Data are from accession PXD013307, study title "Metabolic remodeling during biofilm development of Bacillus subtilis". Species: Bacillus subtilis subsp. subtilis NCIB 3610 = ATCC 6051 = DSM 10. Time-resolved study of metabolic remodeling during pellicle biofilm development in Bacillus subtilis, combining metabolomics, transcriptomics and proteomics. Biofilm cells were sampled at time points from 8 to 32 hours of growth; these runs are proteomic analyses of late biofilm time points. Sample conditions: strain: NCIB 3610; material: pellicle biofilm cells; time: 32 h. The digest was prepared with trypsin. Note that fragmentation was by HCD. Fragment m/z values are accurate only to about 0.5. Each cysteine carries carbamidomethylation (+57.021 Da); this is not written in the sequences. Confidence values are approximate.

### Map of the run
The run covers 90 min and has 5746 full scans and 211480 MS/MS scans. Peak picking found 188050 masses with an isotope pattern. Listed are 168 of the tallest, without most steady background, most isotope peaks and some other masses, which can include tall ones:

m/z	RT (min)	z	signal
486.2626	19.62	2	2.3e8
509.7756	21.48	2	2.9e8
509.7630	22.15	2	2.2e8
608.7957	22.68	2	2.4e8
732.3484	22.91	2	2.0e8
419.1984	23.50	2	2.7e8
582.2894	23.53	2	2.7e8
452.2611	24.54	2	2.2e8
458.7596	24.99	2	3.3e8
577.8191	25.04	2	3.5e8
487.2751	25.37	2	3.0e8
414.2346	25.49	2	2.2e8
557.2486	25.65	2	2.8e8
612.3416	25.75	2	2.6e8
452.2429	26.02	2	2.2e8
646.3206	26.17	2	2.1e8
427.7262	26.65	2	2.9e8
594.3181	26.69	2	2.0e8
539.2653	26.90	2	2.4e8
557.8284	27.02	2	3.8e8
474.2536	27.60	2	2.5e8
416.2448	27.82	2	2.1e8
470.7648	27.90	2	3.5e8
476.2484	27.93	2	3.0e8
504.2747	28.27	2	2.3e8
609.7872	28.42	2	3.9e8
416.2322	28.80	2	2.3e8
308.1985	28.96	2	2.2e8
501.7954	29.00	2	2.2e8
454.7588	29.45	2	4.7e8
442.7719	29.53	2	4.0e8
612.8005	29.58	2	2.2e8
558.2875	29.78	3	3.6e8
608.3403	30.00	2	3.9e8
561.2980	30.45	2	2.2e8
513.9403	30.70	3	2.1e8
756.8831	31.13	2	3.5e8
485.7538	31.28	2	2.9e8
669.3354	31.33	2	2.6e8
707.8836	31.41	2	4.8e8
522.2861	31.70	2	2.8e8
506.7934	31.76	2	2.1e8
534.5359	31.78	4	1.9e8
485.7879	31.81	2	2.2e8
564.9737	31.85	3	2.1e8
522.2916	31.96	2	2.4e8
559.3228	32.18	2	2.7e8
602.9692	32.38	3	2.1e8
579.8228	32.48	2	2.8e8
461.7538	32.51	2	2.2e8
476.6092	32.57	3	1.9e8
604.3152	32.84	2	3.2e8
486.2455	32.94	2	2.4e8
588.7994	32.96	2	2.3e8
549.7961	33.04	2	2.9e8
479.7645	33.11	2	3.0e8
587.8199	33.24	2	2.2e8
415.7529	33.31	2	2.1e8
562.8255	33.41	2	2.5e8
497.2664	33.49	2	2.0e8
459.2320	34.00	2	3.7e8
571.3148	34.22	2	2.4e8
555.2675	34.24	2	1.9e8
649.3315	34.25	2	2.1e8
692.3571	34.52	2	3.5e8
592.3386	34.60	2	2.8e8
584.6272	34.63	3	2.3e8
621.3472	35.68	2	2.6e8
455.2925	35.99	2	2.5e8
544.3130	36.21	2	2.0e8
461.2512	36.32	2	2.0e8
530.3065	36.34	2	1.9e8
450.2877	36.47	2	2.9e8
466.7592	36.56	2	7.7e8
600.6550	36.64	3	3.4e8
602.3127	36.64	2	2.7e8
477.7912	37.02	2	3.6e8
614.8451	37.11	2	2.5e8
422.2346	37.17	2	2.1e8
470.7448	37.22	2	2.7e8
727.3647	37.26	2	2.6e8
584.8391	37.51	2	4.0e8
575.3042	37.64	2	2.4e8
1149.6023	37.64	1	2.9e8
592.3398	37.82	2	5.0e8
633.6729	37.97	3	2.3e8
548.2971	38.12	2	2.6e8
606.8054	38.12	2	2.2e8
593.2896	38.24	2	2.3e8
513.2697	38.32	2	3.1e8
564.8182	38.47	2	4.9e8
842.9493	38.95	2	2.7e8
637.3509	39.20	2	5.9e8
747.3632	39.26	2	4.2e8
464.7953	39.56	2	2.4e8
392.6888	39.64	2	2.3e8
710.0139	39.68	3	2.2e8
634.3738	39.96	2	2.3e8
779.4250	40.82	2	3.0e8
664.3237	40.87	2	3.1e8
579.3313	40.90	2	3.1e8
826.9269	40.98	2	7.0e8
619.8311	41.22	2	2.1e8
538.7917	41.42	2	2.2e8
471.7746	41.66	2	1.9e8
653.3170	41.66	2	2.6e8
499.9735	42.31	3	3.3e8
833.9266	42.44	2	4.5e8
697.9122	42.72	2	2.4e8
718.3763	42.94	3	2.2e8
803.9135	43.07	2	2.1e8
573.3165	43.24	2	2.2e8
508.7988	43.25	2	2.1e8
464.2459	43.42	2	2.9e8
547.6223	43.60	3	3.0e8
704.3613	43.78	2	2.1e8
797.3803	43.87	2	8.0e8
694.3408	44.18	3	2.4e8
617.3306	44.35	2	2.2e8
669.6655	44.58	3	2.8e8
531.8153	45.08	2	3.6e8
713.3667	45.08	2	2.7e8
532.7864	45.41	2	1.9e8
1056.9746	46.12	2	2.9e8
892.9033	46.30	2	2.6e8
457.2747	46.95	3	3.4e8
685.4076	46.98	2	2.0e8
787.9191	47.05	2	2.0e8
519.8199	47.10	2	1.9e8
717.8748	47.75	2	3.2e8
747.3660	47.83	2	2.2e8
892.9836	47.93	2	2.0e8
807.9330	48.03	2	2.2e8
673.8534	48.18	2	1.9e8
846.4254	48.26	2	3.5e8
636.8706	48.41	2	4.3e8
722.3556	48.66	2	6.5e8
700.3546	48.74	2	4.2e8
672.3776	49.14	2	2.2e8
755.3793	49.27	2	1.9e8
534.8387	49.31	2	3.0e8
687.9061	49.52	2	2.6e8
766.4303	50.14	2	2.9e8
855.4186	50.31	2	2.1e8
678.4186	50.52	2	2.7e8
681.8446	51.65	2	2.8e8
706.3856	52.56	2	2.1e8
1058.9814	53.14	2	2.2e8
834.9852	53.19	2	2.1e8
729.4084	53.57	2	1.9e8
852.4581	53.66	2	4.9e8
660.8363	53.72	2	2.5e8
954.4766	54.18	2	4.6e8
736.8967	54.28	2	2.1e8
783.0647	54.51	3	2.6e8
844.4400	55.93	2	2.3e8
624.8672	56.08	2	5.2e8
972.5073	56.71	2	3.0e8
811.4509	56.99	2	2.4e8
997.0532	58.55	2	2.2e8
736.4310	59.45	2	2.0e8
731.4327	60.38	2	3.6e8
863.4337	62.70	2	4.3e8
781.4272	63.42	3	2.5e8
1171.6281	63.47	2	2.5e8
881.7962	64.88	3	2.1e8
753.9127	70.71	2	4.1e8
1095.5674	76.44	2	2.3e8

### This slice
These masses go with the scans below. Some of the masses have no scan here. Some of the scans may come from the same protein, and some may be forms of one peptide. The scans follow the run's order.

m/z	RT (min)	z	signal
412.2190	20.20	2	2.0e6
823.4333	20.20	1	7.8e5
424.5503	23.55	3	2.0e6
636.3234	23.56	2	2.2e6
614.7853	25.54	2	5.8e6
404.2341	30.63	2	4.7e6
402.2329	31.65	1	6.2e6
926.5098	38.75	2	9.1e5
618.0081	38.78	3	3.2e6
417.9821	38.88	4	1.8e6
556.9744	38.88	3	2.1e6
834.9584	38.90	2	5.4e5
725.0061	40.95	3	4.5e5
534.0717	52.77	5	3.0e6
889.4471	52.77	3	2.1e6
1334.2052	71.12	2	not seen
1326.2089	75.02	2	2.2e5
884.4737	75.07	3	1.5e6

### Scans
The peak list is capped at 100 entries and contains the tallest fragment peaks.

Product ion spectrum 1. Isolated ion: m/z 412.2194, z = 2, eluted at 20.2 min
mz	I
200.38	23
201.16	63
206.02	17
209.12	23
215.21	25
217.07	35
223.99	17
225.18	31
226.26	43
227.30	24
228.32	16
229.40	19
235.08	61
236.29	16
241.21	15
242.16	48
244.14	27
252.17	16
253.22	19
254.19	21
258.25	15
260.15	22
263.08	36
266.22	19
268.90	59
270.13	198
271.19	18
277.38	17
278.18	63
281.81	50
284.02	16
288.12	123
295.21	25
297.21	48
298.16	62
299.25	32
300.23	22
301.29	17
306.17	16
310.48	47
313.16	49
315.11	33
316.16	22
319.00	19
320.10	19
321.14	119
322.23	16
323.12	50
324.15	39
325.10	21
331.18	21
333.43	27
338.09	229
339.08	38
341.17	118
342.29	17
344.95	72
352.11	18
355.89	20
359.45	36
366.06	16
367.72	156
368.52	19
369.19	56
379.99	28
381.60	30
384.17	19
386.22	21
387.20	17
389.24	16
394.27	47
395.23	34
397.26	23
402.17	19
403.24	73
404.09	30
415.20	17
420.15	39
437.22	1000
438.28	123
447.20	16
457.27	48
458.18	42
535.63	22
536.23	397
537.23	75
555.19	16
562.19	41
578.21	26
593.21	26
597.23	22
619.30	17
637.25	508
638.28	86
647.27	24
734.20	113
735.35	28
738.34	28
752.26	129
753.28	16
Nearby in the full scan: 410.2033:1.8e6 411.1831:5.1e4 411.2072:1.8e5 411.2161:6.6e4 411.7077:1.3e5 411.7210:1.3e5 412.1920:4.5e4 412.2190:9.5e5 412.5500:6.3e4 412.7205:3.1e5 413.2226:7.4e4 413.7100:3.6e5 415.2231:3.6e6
First choice: ADTVVYR [0.85]
Annotation: b3-18 = 270.13; b3 = 288.12; y2-17 = 321.14; y2 = 338.09; y6-18^2 = 367.72; b4-18 = 369.19; y3-17 = 420.15; y3 = 437.22; y3 iso1 = 438.28; y4 = 536.23; y4 iso1 = 537.23; y5 = 637.25; y5 iso1 = 638.28; y6 = 752.26; y6 iso1 = 753.28

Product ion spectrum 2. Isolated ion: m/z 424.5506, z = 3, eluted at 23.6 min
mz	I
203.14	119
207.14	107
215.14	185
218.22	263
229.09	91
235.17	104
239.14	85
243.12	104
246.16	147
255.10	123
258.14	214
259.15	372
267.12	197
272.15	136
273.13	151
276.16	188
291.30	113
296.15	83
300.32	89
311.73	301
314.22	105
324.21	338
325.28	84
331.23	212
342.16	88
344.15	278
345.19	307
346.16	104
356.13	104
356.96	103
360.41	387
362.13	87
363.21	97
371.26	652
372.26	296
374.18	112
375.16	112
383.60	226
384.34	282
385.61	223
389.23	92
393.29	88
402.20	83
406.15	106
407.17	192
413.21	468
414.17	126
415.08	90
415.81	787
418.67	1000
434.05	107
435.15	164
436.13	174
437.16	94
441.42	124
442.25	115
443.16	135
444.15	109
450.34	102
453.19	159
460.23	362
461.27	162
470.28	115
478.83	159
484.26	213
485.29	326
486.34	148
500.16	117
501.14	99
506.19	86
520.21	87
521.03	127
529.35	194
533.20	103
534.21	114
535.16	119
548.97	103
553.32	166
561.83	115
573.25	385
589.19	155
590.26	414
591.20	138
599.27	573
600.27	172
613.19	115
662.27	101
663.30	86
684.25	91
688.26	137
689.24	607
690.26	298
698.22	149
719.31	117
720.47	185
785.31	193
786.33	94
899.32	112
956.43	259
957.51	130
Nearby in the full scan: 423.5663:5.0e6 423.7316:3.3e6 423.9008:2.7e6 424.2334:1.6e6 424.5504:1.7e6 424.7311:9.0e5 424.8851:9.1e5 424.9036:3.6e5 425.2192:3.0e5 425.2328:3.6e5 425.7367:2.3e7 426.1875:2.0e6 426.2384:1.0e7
First choice: LTTGNSVWHEK [0.99]
Annotation: b2 = 215.14; y2 = 276.16; y6^2 = 393.29; y3 = 413.21; y3 iso1 = 414.17; parent-18^3 = 418.67; y7^2 = 450.34; y8^2 = 478.83; y9^2 = 529.35; y4 = 599.27; y4 iso1 = 600.27; y5 = 698.22; y6 = 785.31; y6 iso1 = 786.33; y7 = 899.32; y8 = 956.43; y8 iso1 = 957.51

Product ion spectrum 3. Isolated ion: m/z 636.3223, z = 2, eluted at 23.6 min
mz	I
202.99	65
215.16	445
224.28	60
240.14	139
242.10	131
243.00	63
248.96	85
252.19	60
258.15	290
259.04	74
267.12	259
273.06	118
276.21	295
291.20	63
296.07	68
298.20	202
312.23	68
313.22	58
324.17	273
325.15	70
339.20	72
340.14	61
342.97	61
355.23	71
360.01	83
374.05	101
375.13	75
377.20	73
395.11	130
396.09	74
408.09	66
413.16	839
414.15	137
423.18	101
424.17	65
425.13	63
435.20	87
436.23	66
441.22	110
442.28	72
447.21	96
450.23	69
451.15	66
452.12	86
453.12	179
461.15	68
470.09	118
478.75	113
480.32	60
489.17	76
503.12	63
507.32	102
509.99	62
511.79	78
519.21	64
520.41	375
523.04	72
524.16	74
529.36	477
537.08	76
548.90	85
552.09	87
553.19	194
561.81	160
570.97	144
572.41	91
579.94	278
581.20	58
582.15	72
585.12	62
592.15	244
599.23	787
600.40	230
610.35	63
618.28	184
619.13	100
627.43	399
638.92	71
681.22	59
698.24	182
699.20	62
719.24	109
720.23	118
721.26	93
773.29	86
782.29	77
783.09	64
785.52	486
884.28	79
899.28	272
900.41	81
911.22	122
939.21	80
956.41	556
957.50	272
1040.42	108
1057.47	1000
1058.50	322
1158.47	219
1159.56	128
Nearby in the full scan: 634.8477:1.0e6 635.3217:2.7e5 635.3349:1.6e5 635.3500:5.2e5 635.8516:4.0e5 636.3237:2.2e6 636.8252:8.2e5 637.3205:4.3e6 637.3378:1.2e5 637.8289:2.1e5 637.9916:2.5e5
The same neutral mass as scan 2, at another charge and at about the same time. The peaks in common include scan 2's y4, y5, y6, y7, y7^2, y8, y8^2 and y9^2.
First choice: LTTGNSVWHEK [0.99]
Annotation: b2 = 215.16; y2-18 = 258.15; y2 = 276.21; b3-18 = 298.20; b4-18 = 355.23; y3-18 = 395.11; y3 = 413.16; y3 iso1 = 414.15; y7^2 = 450.23; y8^2 = 478.75; y9-18^2 = 520.41; y9^2 = 529.36; y10^2 = 579.94; y4-18 = 581.20; y4-17 = 582.15; y4 = 599.23; y4 iso1 = 600.40; parent-18^2 = 627.43; y5-17 = 681.22; y5 = 698.24; y5 iso1 = 699.20; y6 = 785.52; y7 = 899.28; y7 iso1 = 900.41; y8 = 956.41; y8 iso1 = 957.50; y9-17 = 1040.42; y9 = 1057.47; y9 iso1 = 1058.50; y10 = 1158.47; y10 iso1 = 1159.56

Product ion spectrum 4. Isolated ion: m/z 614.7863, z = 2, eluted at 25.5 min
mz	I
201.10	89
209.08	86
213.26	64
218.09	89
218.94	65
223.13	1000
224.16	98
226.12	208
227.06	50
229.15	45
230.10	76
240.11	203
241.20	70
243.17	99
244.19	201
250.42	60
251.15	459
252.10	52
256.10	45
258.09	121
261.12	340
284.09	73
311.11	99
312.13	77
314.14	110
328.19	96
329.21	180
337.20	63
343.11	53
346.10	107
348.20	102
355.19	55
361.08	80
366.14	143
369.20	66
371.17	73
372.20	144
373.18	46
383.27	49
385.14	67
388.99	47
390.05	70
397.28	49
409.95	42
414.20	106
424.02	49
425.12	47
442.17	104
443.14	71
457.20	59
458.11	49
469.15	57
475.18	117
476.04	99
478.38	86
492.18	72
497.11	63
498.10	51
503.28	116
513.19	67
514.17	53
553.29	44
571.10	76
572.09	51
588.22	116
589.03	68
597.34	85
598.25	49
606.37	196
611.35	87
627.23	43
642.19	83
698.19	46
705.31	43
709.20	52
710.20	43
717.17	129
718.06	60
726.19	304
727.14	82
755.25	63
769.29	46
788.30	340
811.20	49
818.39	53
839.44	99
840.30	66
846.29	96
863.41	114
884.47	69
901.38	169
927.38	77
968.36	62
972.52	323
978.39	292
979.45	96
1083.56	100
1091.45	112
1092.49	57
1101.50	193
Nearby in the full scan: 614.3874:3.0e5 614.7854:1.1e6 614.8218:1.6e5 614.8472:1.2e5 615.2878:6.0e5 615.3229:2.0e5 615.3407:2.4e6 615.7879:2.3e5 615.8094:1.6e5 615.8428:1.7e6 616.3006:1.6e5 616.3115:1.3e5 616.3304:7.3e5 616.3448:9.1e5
First choice: HIDMNDLENK [0.99]
Annotation: a2 = 223.13; y2-18 = 243.17; b2 = 251.15; y2 = 261.12; b3-18 = 348.20; b3 = 366.14; y3-18 = 372.20; a4 = 469.15; b4 = 497.11; y4 = 503.28; b5 = 611.35; b6-17 = 709.20; b6 = 726.19; b6 iso1 = 727.14; b7 = 839.44; b7 iso1 = 840.30; y7 = 863.41; b8 = 968.36; y8 = 978.39; y8 iso1 = 979.45; y9 = 1091.45; y9 iso1 = 1092.49

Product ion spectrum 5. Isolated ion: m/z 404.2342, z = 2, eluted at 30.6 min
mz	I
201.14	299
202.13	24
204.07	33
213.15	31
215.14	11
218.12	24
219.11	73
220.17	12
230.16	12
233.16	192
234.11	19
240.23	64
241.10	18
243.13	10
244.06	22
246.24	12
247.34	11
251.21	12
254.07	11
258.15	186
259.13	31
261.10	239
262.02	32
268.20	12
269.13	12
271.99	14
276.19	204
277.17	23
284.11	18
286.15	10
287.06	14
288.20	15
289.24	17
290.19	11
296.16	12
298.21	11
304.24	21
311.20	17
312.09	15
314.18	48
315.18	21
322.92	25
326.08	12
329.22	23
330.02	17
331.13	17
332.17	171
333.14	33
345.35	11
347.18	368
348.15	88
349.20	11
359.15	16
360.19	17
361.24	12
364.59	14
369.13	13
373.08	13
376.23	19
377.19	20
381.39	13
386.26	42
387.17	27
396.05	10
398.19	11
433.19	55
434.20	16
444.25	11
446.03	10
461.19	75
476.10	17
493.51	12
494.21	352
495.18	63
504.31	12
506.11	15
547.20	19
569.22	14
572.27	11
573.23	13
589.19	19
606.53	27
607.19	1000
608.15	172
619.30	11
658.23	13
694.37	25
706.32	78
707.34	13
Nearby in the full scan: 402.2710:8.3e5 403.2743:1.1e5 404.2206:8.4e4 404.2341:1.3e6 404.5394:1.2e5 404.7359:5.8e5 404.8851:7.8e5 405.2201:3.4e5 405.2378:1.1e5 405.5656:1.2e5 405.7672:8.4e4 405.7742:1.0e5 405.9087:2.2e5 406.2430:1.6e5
First choice: TVLFAEK [0.50] or TVIFAEK [0.50]
These differ only by I and L, which have the same mass.
Annotation under the best match: b2 = 201.14; y2-18 = 258.15; y2 = 276.19; y5^2 = 304.24; b3 = 314.18; y3-18 = 329.22; y3 = 347.18; b4 = 461.19; y4 = 494.21; y4 iso1 = 495.18; y5 = 607.19; y5 iso1 = 608.15; y6 = 706.32; y6 iso1 = 707.34

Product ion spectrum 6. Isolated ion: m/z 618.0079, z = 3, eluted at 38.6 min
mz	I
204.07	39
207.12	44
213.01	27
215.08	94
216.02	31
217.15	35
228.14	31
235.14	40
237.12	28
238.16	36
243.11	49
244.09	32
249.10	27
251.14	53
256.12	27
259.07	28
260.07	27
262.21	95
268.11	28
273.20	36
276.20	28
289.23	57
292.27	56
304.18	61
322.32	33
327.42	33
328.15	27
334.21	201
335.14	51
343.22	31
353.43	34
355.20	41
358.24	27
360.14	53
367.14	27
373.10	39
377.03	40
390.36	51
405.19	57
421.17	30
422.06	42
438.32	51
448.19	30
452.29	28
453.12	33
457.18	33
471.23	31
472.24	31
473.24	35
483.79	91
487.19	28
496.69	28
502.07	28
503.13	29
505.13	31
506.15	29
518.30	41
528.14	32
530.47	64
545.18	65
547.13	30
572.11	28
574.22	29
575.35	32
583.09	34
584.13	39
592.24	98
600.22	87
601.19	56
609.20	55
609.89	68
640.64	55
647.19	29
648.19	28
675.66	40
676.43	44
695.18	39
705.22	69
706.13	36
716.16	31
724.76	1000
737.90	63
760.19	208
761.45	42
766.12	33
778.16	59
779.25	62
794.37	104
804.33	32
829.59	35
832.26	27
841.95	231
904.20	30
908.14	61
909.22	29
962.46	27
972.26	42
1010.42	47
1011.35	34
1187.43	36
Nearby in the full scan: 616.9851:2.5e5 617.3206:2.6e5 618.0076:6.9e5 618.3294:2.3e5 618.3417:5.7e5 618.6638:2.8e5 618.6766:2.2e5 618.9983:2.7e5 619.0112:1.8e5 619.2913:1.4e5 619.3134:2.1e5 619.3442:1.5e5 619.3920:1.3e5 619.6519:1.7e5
First choice: GIYAPAIRPPTVAPGESR [0.99]
Annotation: y2 = 262.21; b3 = 334.21; b4 = 405.19; y14^2 = 724.76; y15^2 = 760.19; y16^2 = 841.95

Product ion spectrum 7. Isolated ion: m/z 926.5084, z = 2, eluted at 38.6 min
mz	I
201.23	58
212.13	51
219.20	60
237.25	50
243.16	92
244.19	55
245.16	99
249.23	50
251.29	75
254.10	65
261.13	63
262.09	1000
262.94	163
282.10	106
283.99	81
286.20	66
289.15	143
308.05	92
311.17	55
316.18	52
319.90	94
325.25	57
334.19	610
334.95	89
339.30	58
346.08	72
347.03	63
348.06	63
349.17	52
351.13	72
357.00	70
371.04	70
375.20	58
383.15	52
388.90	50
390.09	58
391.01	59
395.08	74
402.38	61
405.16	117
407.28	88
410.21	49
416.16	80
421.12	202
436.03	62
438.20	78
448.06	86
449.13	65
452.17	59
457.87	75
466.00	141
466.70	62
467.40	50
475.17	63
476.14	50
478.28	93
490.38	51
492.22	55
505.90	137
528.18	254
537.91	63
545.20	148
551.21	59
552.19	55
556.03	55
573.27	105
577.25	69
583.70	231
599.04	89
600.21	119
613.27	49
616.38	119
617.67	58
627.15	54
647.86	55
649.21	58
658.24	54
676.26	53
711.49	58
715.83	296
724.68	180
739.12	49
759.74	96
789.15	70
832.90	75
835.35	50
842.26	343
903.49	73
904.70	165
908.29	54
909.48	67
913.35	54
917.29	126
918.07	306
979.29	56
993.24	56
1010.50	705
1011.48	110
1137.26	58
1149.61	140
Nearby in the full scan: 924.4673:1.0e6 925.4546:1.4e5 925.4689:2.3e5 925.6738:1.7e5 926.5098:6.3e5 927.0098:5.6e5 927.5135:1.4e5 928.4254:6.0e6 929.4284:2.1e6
The same neutral mass as scan 6, at another charge and at about the same time. The peaks in common include that scan's b3, b4 and y2.
First choice: GIYAPAIRPPTVAPGESR [0.99]
Annotation: y2-17 = 245.16; y2 = 262.09; b3-18 = 316.18; b3 = 334.19; b4 = 405.16; y4 = 448.06; y10^2 = 505.90; y5-17 = 528.18; y5 = 545.20; b6 = 573.27; y11^2 = 583.70; y6 = 616.38; b8 = 842.26; y9 = 913.35; parent-18^2 = 917.29; y10 = 1010.50; y10 iso1 = 1011.48; y11-17 = 1149.61

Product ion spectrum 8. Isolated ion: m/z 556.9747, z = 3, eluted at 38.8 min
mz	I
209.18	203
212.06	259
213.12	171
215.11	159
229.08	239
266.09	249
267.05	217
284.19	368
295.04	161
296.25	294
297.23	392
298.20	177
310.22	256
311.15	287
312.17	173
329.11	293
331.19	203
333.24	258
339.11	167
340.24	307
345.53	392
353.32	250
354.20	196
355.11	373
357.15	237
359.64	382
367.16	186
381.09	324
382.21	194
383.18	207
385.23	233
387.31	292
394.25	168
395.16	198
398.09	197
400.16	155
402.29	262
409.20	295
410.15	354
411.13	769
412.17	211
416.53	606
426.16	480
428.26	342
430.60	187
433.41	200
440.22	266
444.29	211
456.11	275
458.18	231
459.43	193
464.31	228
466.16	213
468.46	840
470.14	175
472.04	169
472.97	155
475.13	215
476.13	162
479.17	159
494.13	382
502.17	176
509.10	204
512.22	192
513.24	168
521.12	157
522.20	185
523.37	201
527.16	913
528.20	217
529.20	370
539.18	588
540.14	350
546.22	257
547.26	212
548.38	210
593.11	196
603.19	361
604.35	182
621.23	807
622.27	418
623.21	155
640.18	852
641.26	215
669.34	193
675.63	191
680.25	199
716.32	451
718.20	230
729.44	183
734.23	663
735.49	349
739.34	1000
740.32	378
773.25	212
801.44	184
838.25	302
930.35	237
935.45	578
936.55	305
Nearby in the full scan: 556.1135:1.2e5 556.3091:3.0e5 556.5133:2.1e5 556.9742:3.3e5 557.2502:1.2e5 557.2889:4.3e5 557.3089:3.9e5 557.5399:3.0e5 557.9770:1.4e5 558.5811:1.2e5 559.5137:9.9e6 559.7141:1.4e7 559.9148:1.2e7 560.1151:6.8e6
First choice: GDHTPIIPVVIGDAHK [0.99]
Annotation: y2-18 = 266.09; y2 = 284.19; y3 = 355.11; b4 = 411.13; b4 iso1 = 412.17; b8^2 = 416.53; y9^2 = 468.46; y4 = 470.14; y5 = 527.16; y5 iso1 = 528.20; b6-18 = 603.19; b6-18 iso1 = 604.35; b6 = 621.23; b6 iso1 = 622.27; y6 = 640.18; y6 iso1 = 641.26; y13^2 = 680.25; b7-18 = 716.32; b7 = 734.23; y7 = 739.34; y7 iso1 = 740.32; b9 = 930.35; y9 = 935.45; y9 iso1 = 936.55

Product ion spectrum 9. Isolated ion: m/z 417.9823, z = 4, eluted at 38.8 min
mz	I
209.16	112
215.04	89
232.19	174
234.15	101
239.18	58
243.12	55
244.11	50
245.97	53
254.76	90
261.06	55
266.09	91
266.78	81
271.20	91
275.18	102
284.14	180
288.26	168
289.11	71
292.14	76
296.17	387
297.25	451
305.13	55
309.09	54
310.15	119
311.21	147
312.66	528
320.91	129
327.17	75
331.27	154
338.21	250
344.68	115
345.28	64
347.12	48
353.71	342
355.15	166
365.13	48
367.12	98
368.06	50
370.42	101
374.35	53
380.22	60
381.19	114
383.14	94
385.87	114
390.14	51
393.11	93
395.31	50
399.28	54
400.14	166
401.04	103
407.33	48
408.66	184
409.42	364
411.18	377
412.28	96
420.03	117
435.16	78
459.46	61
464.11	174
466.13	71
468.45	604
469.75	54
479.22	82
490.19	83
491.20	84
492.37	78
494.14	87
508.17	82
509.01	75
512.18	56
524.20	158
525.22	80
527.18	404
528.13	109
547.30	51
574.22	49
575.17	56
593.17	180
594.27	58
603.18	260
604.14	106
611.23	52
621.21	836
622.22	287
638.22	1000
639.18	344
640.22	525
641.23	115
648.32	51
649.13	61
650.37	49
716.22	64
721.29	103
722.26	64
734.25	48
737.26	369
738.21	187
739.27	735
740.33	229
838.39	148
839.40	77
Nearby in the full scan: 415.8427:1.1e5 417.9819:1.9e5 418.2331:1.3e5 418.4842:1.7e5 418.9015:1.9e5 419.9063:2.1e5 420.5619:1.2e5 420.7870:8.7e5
The same neutral mass as scan 8, in a different charge state and at about the same time. Recurring here: that scan's b6, b7, y2, y3, y5, y6, y7 and y9^2.
First choice: GDHTPIIPVVIGDAHK [0.99]
Annotation: b5^2 = 254.76; y2-18 = 266.09; y2 = 284.14; b6^2 = 311.21; y9^3 = 312.66; y3 = 355.15; a4 = 383.14; b4-18 = 393.11; b4 = 411.18; b4 iso1 = 412.28; y9^2 = 468.45; b5 = 508.17; y5 = 527.18; y5 iso1 = 528.13; b6-18 = 603.18; b6-18 iso1 = 604.14; b6 = 621.21; y6 = 640.22; y6 iso1 = 641.23; y7-18 = 721.29; b7 = 734.25; y7 = 739.27; y7 iso1 = 740.33; y8 = 838.39; y8 iso1 = 839.40

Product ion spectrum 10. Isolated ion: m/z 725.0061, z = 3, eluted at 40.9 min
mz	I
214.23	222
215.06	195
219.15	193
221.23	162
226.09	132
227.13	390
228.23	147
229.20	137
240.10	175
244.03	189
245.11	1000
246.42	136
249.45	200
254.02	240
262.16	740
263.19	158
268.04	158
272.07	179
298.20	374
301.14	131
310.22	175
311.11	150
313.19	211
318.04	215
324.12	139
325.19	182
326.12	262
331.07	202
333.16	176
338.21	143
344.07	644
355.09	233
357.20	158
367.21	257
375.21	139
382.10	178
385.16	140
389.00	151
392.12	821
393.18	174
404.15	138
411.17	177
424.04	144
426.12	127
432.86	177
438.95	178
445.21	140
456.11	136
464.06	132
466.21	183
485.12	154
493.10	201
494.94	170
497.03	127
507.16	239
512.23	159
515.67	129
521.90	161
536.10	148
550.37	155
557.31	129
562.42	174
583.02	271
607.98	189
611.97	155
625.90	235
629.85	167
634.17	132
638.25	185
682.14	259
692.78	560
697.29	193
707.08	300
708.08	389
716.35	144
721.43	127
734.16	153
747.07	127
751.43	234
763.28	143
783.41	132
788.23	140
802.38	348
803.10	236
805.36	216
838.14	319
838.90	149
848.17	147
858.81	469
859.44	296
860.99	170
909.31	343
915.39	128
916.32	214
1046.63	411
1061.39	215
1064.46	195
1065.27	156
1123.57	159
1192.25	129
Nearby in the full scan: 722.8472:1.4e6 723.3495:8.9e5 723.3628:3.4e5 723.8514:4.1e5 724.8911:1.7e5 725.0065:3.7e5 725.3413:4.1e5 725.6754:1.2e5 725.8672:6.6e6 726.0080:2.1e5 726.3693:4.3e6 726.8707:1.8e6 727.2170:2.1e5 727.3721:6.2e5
First choice: EDVILSDQLNHASMIDGCR [0.99]
Annotation: b2 = 245.11; b3-18 = 326.12; b3 = 344.07; y3 = 392.12; y3 iso1 = 393.18; y4 = 507.16; y6 = 751.43; y14^2 = 802.38; y7 = 838.14; y15^2 = 858.81; y8 = 909.31; y16^2 = 915.39; y9 = 1046.63

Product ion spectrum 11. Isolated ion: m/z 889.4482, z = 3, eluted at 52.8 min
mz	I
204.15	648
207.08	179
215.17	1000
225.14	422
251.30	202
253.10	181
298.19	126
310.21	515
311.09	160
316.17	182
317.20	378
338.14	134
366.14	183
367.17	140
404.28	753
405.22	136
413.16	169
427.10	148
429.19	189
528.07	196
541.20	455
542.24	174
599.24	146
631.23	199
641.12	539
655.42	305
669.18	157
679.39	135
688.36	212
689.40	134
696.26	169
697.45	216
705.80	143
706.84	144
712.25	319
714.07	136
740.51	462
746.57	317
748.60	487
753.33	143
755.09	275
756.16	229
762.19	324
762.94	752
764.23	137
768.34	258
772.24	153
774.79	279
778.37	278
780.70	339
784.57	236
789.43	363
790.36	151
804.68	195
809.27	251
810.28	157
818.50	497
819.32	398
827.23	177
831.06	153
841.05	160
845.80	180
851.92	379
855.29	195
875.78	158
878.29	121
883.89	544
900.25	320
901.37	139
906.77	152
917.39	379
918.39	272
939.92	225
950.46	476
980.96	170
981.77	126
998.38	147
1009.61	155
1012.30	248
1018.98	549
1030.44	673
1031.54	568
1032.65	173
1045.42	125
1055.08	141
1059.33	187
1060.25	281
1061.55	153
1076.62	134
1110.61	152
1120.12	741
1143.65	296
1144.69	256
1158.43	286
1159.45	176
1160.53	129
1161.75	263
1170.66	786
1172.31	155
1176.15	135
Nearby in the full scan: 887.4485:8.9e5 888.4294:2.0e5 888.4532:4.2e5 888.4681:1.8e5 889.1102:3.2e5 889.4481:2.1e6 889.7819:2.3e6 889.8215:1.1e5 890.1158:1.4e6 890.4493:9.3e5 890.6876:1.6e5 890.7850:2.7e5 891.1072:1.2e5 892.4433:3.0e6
First choice: ITITSDHSMGDIDHLLQTFHSIGK [0.99]
Annotation: y2 = 204.15; b2 = 215.17; b3-18 = 310.21; y3 = 317.20; y4 = 404.28; y4 iso1 = 405.22; b4 = 429.19; y5 = 541.20; y5 iso1 = 542.24; b6 = 631.23; y6 = 688.36; b14^2 = 762.19; b7 = 768.34; y21^3 = 780.70; y7 = 789.43; y7 iso1 = 790.36; y15^2 or b23^3 = 841.05; y23^3 = 851.92; y8 = 917.39; y8 iso1 = 918.39; b17^2 = 939.92; y17^2 = 950.46; y18^2 = 1018.98; y9 = 1030.44; y10 = 1143.65; y10 iso1 = 1144.69; b11 = 1158.43; b11 iso1 = 1159.45

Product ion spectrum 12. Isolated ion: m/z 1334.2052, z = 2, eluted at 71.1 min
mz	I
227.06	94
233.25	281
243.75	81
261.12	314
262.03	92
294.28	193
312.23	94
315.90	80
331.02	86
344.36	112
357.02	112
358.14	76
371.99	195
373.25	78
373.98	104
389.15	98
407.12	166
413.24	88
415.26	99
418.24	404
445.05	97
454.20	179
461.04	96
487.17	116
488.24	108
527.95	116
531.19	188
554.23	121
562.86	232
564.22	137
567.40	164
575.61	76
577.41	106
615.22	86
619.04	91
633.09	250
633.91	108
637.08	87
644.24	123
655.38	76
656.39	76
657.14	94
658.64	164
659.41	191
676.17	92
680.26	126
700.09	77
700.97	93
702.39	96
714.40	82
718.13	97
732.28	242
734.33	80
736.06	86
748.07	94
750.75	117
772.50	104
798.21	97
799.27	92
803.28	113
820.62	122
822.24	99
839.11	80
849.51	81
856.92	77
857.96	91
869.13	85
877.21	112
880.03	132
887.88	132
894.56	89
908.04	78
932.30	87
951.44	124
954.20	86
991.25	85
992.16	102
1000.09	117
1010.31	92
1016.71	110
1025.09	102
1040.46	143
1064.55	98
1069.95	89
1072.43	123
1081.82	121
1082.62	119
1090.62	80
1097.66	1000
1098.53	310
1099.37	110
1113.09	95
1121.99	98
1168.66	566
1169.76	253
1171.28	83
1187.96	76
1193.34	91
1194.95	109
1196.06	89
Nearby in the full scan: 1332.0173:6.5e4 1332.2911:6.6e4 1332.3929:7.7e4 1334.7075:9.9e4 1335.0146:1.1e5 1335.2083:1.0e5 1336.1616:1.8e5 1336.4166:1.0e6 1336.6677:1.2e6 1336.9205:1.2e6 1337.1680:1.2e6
First choice: FIVTDGVFSM(+15.99)DGTIAPLDQIISLAK [0.99]
Annotation: a2 = 233.25; b2 = 261.12; y3 = 331.02; y4 = 418.24; b4 = 461.04; y5 = 531.19; b6-18 = 615.22; y6 = 644.24; b7-18 = 714.40; b7 = 732.28; y7 = 772.50; y10 = 1097.66; y10 iso1 = 1098.53; y11 = 1168.66; y11 iso1 = 1169.76

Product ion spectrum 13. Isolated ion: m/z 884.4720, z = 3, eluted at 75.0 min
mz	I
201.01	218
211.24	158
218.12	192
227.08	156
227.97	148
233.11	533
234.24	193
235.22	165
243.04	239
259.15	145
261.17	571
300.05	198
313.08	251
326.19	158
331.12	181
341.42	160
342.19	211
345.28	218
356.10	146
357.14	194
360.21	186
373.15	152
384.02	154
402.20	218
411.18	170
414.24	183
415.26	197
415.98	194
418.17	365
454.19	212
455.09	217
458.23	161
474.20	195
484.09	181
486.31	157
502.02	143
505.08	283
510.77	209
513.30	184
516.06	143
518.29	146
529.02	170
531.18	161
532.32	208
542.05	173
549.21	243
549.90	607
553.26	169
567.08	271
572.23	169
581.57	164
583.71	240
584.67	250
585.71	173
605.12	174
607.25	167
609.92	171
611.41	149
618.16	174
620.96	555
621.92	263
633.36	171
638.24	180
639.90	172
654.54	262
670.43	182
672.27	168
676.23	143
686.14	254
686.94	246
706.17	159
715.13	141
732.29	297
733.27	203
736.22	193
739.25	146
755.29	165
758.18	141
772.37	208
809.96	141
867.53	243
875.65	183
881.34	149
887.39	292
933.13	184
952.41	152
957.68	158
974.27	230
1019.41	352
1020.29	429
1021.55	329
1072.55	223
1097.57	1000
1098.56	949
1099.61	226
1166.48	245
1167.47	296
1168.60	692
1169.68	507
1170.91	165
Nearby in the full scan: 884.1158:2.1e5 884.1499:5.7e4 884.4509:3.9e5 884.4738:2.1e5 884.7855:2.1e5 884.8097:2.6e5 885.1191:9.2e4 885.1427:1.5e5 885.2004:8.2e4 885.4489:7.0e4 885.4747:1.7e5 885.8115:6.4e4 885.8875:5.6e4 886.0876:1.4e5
Relative to scan 12, the neutral mass is about 16.00 Da lighter. Recurring here: scan 12's b2, b7, y3, y4, y5, y7, y10 and y11.
First choice: FIVTDGVFSMDGTIAPLDQIISLAK [0.99]
Annotation: y2-17 = 201.01; y2 = 218.12; a2 = 233.11; b2-18 = 243.04; b2 = 261.17; y3 = 331.12; b3 = 360.21; y4 = 418.17; y5-18 = 513.30; y5 = 531.18; b7 = 732.29; y7 = 772.37; y8 = 887.39; y10 = 1097.57; y11 = 1168.60; y11 iso1 = 1169.68

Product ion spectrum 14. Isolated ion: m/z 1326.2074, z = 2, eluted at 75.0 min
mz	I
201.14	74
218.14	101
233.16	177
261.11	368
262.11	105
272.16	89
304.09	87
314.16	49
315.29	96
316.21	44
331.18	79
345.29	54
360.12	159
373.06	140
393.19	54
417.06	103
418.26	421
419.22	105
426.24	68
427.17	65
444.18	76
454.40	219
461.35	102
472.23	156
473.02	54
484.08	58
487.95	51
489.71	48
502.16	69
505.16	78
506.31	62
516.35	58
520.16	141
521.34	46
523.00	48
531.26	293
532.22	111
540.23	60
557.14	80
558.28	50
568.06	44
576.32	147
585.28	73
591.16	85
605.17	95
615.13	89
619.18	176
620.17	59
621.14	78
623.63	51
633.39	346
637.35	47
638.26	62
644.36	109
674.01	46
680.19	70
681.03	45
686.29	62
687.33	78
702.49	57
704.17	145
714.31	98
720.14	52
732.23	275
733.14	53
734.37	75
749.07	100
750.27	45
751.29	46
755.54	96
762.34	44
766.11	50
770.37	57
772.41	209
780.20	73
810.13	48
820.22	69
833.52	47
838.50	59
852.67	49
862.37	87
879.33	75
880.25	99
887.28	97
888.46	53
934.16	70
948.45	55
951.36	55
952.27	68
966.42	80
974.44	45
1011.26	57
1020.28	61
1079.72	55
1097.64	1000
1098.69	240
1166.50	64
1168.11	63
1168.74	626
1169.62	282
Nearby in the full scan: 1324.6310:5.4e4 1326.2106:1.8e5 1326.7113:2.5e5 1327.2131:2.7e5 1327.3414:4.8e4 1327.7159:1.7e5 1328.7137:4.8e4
The same neutral mass as scan 13, in a different charge state and at about the same time. Recurring here: scan 13's b3, b7, y2, y3, y4, y5, y7 and y11.
First choice: FIVTDGVFSMDGTIAPLDQIISLAK [0.99]
Annotation: y2-17 = 201.14; y2 = 218.14; a2 = 233.16; b2 = 261.11; y3-17 = 314.16; y3 = 331.18; b3 = 360.12; y4 = 418.26; y4 iso1 = 419.22; b4 = 461.35; y5 = 531.26; y5 iso1 = 532.22; b5 = 576.32; a6 = 605.17; b6-18 = 615.13; b6 = 633.39; y6 = 644.36; b7-18 = 714.31; b7 = 732.23; b7 iso1 = 733.14; y7-17 = 755.54; y7 = 772.41; b8 = 879.33; y8 or y17^2 = 887.28; b9-18 = 948.45; b9 = 966.42; y10 or b10 = 1097.64; y11 = 1168.74; y11 iso1 = 1169.62

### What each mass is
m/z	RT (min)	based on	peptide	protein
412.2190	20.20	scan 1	ADTVVYR	bioF
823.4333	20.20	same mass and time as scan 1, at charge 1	ADTVVYR	bioF
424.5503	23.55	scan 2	LTTGNSVWHEK	bioF
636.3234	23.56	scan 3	LTTGNSVWHEK	bioF
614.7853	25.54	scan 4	HIDMNDLENK	bioF
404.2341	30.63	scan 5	TVLFAEK (I or L uncertain)	bioF
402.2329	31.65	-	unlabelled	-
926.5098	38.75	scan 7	GIYAPAIRPPTVAPGESR	bioF
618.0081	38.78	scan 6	GIYAPAIRPPTVAPGESR	bioF
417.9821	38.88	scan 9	GDHTPIIPVVIGDAHK	bioF
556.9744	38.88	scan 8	GDHTPIIPVVIGDAHK	bioF
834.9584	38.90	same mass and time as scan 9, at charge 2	GDHTPIIPVVIGDAHK	bioF
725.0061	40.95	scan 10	EDVILSDQLNHASMIDGCR	bioF
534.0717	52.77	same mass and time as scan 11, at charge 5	ITITSDHSMGDIDHLLQTFHSIGK	bioF
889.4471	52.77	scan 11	ITITSDHSMGDIDHLLQTFHSIGK	bioF
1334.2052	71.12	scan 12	FIVTDGVFSM(+15.99)DGTIAPLDQIISLAK	bioF
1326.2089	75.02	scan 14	FIVTDGVFSMDGTIAPLDQIISLAK	bioF
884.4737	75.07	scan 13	FIVTDGVFSMDGTIAPLDQIISLAK	bioF

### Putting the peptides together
- Scans 1, 2, 3, 4, 5, 6, 7, 8, 9, 10, 11, 12, 13 and 14: 9 peptides of 8-amino-7-oxononanoate synthase 2 (bioF, P53556). These scans cover residues 78-88, 123-141, 145-161, 172-196, 314-336, 341-358 and 361-384 of its 389 residues.